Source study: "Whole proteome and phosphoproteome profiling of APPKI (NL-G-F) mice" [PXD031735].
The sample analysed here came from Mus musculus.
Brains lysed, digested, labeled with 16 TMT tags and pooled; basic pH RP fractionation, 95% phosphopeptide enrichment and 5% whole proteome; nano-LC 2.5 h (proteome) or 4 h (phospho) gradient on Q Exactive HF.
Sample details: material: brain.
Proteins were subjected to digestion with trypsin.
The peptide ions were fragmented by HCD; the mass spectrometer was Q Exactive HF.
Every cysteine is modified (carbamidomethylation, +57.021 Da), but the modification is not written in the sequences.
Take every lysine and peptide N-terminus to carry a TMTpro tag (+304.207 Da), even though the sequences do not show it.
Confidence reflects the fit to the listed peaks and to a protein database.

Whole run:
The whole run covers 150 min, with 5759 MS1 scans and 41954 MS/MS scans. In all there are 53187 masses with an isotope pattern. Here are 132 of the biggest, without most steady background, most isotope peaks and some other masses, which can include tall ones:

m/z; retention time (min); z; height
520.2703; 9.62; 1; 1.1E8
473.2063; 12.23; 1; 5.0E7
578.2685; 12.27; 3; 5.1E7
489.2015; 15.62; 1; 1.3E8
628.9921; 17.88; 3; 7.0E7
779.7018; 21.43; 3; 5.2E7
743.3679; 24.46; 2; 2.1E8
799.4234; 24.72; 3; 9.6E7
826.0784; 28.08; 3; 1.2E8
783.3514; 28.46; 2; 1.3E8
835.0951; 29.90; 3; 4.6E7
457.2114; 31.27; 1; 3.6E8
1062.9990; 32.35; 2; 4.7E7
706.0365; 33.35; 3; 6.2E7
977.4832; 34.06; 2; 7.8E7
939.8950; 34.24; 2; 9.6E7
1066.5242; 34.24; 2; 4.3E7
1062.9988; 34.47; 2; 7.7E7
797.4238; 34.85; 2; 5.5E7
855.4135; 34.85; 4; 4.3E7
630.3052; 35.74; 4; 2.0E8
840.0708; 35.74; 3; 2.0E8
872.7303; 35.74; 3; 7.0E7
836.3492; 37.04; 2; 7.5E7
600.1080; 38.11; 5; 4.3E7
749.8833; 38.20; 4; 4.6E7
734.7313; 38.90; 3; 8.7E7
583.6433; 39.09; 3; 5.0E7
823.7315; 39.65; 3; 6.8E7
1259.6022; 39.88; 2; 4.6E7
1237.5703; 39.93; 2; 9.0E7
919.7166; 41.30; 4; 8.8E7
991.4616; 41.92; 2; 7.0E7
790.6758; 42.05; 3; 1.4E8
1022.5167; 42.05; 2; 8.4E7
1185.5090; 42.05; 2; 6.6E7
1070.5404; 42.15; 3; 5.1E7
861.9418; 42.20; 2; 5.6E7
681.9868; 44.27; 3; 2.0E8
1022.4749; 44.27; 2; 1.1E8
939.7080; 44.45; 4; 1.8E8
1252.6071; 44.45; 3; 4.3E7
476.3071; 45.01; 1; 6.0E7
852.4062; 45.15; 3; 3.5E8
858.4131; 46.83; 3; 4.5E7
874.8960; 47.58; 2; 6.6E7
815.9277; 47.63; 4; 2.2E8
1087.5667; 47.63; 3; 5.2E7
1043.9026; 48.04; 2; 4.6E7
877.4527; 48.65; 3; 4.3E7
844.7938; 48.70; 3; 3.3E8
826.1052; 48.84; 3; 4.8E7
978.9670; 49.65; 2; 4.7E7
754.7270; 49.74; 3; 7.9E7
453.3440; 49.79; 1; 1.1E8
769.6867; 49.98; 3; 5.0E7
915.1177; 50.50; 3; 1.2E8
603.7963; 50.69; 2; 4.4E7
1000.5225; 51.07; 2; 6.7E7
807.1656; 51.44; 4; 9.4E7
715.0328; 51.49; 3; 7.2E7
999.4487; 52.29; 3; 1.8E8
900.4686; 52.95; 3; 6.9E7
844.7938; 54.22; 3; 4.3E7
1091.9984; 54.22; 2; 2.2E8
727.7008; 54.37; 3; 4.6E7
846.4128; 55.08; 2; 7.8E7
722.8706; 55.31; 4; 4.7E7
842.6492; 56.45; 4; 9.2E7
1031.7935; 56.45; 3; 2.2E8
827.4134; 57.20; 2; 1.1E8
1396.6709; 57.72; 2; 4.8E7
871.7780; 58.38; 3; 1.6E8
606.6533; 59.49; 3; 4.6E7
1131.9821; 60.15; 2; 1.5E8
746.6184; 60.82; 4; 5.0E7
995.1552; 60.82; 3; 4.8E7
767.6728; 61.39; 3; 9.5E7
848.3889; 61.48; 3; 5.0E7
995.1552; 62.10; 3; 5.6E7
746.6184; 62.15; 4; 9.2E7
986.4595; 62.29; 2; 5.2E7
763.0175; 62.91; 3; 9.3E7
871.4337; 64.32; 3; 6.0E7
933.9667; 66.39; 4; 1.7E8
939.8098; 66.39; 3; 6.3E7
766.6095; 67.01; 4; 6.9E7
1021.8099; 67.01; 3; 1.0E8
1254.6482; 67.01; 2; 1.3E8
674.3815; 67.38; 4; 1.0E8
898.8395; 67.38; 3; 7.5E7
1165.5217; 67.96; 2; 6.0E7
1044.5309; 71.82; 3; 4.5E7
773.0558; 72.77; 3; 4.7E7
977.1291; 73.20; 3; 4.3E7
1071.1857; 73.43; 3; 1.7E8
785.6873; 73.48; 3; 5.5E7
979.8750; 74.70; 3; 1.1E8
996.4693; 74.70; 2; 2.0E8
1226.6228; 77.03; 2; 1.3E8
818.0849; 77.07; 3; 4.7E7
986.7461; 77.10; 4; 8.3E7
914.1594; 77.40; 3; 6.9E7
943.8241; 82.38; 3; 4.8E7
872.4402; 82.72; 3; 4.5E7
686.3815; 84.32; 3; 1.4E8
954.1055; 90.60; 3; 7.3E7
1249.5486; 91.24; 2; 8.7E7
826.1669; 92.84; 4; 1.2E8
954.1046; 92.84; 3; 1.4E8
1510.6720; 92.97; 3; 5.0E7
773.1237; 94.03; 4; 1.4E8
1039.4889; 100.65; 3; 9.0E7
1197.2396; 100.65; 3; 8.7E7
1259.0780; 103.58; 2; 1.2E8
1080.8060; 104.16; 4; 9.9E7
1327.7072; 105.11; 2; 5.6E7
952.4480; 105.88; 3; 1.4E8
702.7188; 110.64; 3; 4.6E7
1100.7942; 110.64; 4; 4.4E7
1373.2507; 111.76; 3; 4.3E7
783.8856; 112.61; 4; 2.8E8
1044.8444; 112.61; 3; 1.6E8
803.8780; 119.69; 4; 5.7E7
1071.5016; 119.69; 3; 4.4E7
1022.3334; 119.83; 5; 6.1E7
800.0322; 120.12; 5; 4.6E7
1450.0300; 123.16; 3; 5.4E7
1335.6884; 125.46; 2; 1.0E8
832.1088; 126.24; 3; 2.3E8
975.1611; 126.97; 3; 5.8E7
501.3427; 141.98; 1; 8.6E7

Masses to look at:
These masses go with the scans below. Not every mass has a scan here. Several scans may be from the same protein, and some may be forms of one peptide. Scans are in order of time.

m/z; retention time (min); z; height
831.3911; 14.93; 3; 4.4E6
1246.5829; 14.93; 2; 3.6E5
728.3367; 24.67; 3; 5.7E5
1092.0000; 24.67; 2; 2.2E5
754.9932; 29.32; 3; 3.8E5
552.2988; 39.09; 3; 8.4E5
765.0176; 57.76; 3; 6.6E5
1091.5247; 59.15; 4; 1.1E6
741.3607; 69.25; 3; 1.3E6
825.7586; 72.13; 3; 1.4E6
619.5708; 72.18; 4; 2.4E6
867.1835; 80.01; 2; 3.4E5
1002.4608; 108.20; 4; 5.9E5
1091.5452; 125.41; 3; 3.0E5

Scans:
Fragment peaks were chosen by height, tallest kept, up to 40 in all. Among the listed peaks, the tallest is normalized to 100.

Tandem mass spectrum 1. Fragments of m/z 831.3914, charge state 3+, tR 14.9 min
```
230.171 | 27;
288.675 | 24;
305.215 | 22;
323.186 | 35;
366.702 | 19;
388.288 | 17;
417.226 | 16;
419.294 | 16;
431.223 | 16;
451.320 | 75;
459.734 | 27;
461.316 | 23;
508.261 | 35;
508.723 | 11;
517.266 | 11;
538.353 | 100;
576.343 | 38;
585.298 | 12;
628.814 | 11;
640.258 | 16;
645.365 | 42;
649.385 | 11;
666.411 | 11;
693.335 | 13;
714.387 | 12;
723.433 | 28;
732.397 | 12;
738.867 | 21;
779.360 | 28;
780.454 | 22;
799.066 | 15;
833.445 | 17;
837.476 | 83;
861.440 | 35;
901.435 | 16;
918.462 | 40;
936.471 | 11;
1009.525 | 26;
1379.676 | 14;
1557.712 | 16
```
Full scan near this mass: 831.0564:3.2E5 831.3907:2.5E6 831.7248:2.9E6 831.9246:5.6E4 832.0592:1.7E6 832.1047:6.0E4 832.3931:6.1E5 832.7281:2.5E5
Peptide matches:
1) RDS[+79.9663]SEGPPGSEGDGGGQSK | 90%
2) RDSS[+79.9663]EGPPGSEGDGGGQSK | 5%
Too few site-determining ions to place the modification firmly.
Explained peaks for the leading candidate:
- 288.675: b2++
- 305.215: tag ion
- 323.186: b3-H3PO4++
- 366.702: b4-H3PO4++
- 431.223: b5-H3PO4++
- 451.320: y1
- 459.734: b6-H3PO4++
- 461.316: b1
- 508.261: b7-H3PO4++
- 508.723: b6++
- 538.353: y2
- 576.343: b2
- 585.298: b9-H3PO4++
- 628.814: b10-H3PO4++
- 645.365: b3-H3PO4
- 649.385: y3-NH3
- 666.411: y3
- 693.335: b11-H3PO4++
- 723.433: y4
- 732.397: b4-H3PO4
- 738.867: y13++
- 779.360: b13-H3PO4++
- 780.454: y5
- 837.476: y6
- 861.440: b5-H3PO4
- 918.462: b6-H3PO4
- 1009.525: y8
- 1379.676: y12
- 1557.712: b13-H3PO4

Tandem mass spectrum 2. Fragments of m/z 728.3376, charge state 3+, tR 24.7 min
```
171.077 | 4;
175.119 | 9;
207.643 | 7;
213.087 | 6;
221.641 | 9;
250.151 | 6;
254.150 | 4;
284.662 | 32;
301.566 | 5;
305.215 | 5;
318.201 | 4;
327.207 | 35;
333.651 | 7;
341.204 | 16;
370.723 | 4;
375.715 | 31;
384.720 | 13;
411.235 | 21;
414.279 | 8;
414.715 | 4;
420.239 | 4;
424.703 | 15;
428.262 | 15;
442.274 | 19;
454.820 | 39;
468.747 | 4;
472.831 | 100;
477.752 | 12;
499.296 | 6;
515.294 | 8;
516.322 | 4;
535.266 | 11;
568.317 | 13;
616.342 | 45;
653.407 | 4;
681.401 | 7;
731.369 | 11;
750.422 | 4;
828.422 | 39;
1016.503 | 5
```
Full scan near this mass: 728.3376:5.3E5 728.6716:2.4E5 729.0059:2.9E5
Peptide matches:
1) HGS[+79.9663]LSADDSTPDTSPGVR | 99%
Explained peaks:
- 175.119: y1
- 213.087: PD internal
- 221.641: b1++
- 250.151: b2++
- 254.150: PGV internal
- 284.662: b3-H3PO4++
- 305.215: tag ion
- 333.651: b3++
- 341.204: b4-H3PO4++
- 384.720: b5-H3PO4++
- 411.235: y4-NH3
- 414.279: a1
- 414.715: y8++
- 420.239: b6-H3PO4++
- 424.703: b5-H2O++
- 428.262: y4
- 442.274: b1
- 477.752: b7-H3PO4++
- 499.296: b2
- 515.294: y5
- 535.266: b8-H3PO4++
- 568.317: b3-H3PO4
- 616.342: y6
- 681.401: b4-H3PO4
- 731.369: y7
- 828.422: y8
- 1016.503: y10

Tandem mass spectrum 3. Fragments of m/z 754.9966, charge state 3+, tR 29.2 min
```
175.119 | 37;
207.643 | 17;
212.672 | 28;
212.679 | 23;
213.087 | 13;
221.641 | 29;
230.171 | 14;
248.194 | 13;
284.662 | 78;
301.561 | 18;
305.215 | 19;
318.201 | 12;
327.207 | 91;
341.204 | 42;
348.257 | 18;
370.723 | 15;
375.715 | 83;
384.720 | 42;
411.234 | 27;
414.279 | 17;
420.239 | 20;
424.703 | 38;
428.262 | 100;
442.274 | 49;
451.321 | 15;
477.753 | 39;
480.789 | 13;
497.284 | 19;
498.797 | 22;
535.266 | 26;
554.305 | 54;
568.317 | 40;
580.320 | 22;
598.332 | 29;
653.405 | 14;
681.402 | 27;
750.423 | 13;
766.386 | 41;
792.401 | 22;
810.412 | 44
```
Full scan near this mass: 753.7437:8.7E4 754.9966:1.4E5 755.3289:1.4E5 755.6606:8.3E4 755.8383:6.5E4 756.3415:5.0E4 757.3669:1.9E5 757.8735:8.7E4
Relative to scan 2, this peptide measures about 79.98 Da heavier. The peaks in common include that scan's b1, b1++, y1 and y4.
Peptide matches:
1) HGS[+79.9663]LSADDSTPDTS[+79.9663]PGVR | 95%
Explained peaks:
- 175.119: y1
- 213.087: PD internal
- 221.641: b1++
- 284.662: b3-H3PO4++
- 305.215: tag ion
- 341.204: b4-H3PO4++
- 384.720: b5-H3PO4++
- 411.234: y4-NH3
- 414.279: a1
- 420.239: b6-H3PO4++
- 424.703: b5-H2O++
- 428.262: y4
- 442.274: b1
- 477.753: b7-H3PO4++
- 497.284: y5-H3PO4
- 535.266: b8-H3PO4++
- 568.317: b3-H3PO4
- 598.332: y6-H3PO4
- 681.402: b4-H3PO4
- 810.412: y8-H3PO4

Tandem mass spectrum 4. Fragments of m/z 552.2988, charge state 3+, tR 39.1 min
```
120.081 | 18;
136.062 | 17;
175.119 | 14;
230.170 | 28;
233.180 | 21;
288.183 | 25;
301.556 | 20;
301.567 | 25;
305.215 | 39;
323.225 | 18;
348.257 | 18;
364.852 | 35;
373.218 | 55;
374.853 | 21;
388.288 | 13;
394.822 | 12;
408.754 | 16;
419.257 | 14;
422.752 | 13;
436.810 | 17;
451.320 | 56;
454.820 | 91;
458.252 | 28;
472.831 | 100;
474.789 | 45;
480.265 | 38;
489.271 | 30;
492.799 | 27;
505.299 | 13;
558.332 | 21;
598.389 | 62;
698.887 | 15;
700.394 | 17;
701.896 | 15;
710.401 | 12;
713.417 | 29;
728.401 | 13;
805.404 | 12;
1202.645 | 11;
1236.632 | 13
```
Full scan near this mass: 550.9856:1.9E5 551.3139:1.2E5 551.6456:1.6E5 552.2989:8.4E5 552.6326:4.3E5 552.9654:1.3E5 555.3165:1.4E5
Peptide matches:
1) NRTS[+79.9663]VDFK | 80%
2) NRT[+79.9663]SVDFK | 15%
Too few site-determining ions to place the modification firmly.
Explained peaks for the leading candidate:
- 120.081: imm F
- 288.183: b2++
- 305.215: tag ion
- 373.218: b4-H3PO4++
- 419.257: b1
- 422.752: b5-H3PO4++
- 451.320: y1
- 480.265: b6-H3PO4++
- 558.332: b2-NH3
- 598.389: y2
- 713.417: y3
- 1236.632: y7

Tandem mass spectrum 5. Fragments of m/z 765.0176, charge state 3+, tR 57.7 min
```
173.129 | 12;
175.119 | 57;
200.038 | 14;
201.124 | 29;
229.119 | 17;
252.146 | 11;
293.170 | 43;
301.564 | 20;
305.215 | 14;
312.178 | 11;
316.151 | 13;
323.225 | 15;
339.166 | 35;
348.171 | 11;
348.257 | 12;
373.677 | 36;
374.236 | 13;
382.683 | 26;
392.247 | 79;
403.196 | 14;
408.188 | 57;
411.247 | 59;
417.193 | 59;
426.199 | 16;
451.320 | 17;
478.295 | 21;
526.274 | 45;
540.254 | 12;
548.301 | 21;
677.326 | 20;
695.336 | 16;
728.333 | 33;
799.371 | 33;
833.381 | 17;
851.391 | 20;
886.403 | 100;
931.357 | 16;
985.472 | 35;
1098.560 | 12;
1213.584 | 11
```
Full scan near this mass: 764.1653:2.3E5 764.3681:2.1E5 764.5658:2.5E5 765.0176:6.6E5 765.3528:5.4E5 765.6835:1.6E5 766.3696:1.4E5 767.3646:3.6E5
Peptide matches:
1) SSS[+79.9663]M[+15.9949]SSIDLVSASDDVHR | 60%
2) SS[+79.9663]SM[+15.9949]SSIDLVSASDDVHR | 25%
3) SSSM[+15.9949]S[+79.9663]SIDLVSASDDVHR | 5%
Too few site-determining ions to place the modification firmly.
Explained peaks for the leading candidate:
- 173.129: SI-CO internal
- 175.119: y1
- 201.124: SI internal
- 229.119: ID internal
- 305.215: tag ion
- 312.178: y2
- 316.151: SID internal
- 392.247: b1
- 411.247: y3
- 526.274: y4
- 548.301: b3-H3PO4
- 695.336: b4-H3PO4
- 728.333: y6
- 799.371: y7
- 886.403: y8
- 985.472: y9
- 1098.560: y10
- 1213.584: y11

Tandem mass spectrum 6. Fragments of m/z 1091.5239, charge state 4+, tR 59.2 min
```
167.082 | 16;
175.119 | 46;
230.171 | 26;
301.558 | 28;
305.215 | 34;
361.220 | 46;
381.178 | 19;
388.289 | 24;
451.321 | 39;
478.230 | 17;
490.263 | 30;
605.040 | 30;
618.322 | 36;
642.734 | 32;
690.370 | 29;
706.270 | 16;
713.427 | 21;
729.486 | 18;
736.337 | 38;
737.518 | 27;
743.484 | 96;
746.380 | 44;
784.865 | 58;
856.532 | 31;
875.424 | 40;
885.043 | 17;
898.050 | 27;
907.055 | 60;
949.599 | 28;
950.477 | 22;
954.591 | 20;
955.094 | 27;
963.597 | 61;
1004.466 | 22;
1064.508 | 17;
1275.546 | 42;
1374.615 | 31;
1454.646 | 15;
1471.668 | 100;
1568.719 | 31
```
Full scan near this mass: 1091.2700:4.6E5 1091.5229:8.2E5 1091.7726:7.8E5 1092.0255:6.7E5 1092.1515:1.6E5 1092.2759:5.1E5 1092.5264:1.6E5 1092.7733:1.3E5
Peptide matches:
1) KNTTKPETIPDM[+15.9949]EDS[+79.9663]PPVSDS[+79.9663]EEQQESVR as its M+1 isotope | 70%
2) KNTTKPETIPDM[+15.9949]EDS[+79.9663]PPVS[+79.9663]DSEEQQESVR as its M+1 isotope | 20%
Too few site-determining ions to place the modification firmly.
Explained peaks for the leading candidate:
- 175.119: y1
- 305.215: tag ion
- 361.220: y3
- 490.263: y4
- 605.040: b8+++
- 618.322: y5
- 642.734: b9+++
- 713.427: b11+++
- 736.337: y13-H3PO4++
- 737.518: b1
- 743.484: b5++
- 746.380: y6
- 784.865: y14-H3PO4++
- 856.532: b7++
- 875.424: y7
- 898.050: b8-H2O++
- 907.055: b8++
- 954.591: b9-H2O++
- 955.094: b9-H2O++ iso1
- 963.597: b9++
- 1004.466: y8
- 1275.546: y11-H3PO4
- 1374.615: y12-H3PO4
- 1471.668: y13-H3PO4
- 1568.719: y14-H3PO4

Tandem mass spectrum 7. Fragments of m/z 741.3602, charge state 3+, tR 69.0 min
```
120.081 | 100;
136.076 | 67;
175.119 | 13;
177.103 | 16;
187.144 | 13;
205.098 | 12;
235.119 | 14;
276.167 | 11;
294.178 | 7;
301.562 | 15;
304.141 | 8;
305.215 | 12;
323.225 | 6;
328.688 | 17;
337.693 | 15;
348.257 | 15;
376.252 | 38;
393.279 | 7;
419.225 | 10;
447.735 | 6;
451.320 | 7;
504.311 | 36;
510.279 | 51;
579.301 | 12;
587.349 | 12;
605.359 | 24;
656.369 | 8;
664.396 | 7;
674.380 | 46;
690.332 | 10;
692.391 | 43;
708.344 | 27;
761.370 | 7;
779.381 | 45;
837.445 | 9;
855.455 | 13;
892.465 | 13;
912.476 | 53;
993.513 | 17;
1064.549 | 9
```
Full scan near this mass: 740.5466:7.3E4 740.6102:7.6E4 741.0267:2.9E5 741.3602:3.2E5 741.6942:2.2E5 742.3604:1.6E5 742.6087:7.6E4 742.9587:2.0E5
Peptide matches:
1) AQTSYGFATLAES[+79.9663]PHTR as its M+1 isotope | 99%
Explained peaks:
- 120.081: imm F
- 136.076: imm Y
- 175.119: y1
- 177.103: GF-CO internal
- 205.098: GF internal
- 235.119: PH internal
- 276.167: y2
- 305.215: tag ion
- 348.257: a1
- 376.252: b1
- 504.311: b2
- 510.279: y4
- 579.301: y5-H3PO4
- 587.349: b3-H2O
- 605.359: b3
- 664.396: a4
- 674.380: b4-H2O
- 692.391: b4
- 708.344: y6-H3PO4
- 779.381: y7-H3PO4
- 837.445: b5-H2O
- 855.455: b5
- 892.465: y8-H3PO4
- 912.476: b6
- 993.513: y9-H3PO4
- 1064.549: y10-H3PO4

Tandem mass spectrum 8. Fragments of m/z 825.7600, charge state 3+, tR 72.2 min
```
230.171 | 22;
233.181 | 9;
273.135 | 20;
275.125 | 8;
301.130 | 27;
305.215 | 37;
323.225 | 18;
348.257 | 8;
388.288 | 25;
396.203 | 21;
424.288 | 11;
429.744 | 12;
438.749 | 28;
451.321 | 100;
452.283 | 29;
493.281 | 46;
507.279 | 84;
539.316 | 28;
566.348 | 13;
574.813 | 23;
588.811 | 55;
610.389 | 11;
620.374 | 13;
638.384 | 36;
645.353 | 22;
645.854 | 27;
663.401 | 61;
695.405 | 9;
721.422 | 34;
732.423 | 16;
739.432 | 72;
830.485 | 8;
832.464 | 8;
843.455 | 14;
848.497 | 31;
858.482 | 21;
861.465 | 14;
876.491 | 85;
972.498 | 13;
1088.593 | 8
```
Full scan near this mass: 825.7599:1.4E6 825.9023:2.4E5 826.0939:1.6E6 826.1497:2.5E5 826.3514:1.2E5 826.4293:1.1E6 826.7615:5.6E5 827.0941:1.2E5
Peptide matches:
1) FSVTHHYLVQES[+79.9663]PDK | 99%
Explained peaks:
- 273.135: HY-CO internal
- 275.125: HH internal
- 301.130: HY internal
- 305.215: tag ion
- 424.288: a1
- 429.744: b5-H2O++
- 438.749: b5++
- 451.321: y1
- 452.283: b1
- 507.279: b6++
- 539.316: b2
- 566.348: y2
- 588.811: b7++
- 610.389: a3
- 620.374: b3-H2O
- 638.384: b3
- 645.353: b8++
- 645.854: b8++ iso1
- 663.401: y3
- 721.422: b4-H2O
- 732.423: y4-H3PO4
- 739.432: b4
- 848.497: a5
- 858.482: b5-H2O
- 861.465: y5-H3PO4
- 876.491: b5
- 1088.593: y7-H3PO4

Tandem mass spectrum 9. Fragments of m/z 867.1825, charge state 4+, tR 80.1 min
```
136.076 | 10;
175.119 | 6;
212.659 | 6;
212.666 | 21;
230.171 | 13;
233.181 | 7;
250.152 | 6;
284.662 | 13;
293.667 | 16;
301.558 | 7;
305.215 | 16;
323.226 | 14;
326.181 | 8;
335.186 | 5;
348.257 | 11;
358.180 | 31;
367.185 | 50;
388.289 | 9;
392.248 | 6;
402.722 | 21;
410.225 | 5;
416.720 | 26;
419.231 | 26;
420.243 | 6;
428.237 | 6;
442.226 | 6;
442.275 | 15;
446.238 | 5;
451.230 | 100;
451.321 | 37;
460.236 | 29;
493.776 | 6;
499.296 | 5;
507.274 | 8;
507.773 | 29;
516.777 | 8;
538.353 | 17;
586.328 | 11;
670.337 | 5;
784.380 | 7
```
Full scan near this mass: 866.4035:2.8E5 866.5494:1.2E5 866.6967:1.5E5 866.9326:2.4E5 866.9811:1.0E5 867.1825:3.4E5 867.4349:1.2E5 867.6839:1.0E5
Peptide matches: none found

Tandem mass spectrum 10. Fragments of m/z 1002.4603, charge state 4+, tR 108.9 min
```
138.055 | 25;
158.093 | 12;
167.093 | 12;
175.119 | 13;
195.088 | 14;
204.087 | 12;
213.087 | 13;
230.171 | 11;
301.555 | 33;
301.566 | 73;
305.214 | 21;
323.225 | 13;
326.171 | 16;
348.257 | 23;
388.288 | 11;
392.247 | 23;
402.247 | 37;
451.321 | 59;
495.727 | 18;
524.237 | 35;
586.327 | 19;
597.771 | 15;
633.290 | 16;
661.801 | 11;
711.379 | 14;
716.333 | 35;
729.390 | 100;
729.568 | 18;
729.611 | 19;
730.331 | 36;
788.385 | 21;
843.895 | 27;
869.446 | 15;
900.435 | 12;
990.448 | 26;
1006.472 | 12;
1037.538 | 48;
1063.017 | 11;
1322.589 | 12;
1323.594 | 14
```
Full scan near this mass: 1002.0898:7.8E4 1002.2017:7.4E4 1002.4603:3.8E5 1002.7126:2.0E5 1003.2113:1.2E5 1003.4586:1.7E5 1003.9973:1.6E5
Peptide matches:
1) SGHSDSNGFAGHINLPDLVQQSHS[+79.9663]PAGT[+79.9663]PTEGLGR as its M+2 isotope | 65%
2) SGHSDSNGFAGHINLPDLVQQS[+79.9663]HSPAGT[+79.9663]PTEGLGR as its M+2 isotope | 10%
3) SGHSDS[+79.9663]NGFAGHINLPDLVQQSHSPAGT[+79.9663]PTEGLGR as its M+2 isotope | 10%
Too few site-determining ions to place the modification firmly.
Explained peaks for the leading candidate:
- 158.093: y1-NH3
- 175.119: y1
- 305.214: tag ion
- 326.171: LPD internal
- 392.247: b1
- 402.247: y4
- 586.327: b3
- 711.379: y7-H2O
- 729.390: y7
- 788.385: b5
- 869.446: y9-H3PO4
- 1006.472: y19-H3PO4++
- 1037.538: y11-H3PO4

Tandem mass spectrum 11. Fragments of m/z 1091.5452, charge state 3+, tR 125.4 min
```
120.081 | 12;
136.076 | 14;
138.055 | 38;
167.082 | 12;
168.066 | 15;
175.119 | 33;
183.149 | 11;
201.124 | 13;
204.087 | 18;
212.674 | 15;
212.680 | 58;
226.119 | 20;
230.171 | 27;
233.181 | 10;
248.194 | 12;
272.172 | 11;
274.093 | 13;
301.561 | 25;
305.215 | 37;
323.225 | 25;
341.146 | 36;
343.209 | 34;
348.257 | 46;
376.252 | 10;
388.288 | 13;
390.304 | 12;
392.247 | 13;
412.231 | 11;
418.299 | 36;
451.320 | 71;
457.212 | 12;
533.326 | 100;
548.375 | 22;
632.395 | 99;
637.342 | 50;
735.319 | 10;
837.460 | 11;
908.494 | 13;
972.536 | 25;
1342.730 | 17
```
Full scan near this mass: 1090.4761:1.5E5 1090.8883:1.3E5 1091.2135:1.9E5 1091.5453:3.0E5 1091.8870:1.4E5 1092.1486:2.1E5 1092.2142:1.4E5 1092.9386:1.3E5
Peptide matches:
1) IDVPQDLEDDLTATPLSHATVPQS[+79.9663]PAR as its M+2 isotope | 90%
Explained peaks:
- 175.119: y1
- 201.124: LS internal
- 226.119: PQ internal
- 305.215: tag ion
- 341.146: PQD internal
- 343.209: y3
- 390.304: a1
- 412.231: y4-H3PO4
- 418.299: b1
- 533.326: b2
- 632.395: b3
- 637.342: y6-H3PO4
- 735.319: y6
- 837.460: y8-H3PO4
- 908.494: y9-H3PO4
- 972.536: b6
- 1342.730: y13-H3PO4

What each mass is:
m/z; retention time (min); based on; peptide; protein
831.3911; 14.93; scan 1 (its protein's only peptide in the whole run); RDS[+79.9663]SEGPPGSEGDGGGQSK (site uncertain); Snrk (rests on one peptide)
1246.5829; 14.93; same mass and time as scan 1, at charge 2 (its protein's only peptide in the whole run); RDS[+79.9663]SEGPPGSEGDGGGQSK (site uncertain); Snrk (rests on one peptide)
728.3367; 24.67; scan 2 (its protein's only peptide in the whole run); HGS[+79.9663]LSADDSTPDTSPGVR; C2cd4c (rests on one peptide)
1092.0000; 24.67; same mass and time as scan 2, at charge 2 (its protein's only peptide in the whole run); HGS[+79.9663]LSADDSTPDTSPGVR; C2cd4c (rests on one peptide)
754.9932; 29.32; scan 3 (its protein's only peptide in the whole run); HGS[+79.9663]LSADDSTPDTS[+79.9663]PGVR; C2cd4c (rests on one peptide)
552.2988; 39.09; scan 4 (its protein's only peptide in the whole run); NRTS[+79.9663]VDFK (site uncertain); Nt5c2 (rests on one peptide)
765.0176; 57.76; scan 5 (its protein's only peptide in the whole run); SSS[+79.9663]M[+15.9949]SSIDLVSASDDVHR (site uncertain); Cert1 (rests on one peptide)
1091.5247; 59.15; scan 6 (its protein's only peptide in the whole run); KNTTKPETIPDM[+15.9949]EDS[+79.9663]PPVSDS[+79.9663]EEQQESVR as its M+1 isotope (site uncertain); Dido1 (rests on one peptide)
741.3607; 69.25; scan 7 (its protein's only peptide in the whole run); AQTSYGFATLAES[+79.9663]PHTR as its M+1 isotope; C2cd4c (rests on one peptide)
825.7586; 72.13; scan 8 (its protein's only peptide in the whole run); FSVTHHYLVQES[+79.9663]PDK; Rab3gap1 (rests on one peptide)
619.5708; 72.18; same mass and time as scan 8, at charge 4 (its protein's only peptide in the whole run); FSVTHHYLVQES[+79.9663]PDK; Rab3gap1 (rests on one peptide)
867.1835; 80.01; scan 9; no label; -
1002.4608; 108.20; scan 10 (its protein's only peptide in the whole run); SGHSDSNGFAGHINLPDLVQQSHS[+79.9663]PAGT[+79.9663]PTEGLGR as its M+2 isotope (site uncertain); Tnik (rests on one peptide)
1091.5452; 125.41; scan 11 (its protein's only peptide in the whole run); IDVPQDLEDDLTATPLSHATVPQS[+79.9663]PAR as its M+2 isotope; Snrk (rests on one peptide)

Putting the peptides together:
- Scans 1 and 11: 2 peptides of SNF-related serine/threonine-protein kinase (Snrk, Q8VDU5). These scans cover residues 367-393 and 567-585 of its 748 residues.
- Scans 2, 3 and 7: 2 peptides of C2 calcium-dependent domain-containing protein 4C (C2cd4c, Q5HZI2). These scans cover residues 141-157 and 257-274 of its 419 residues.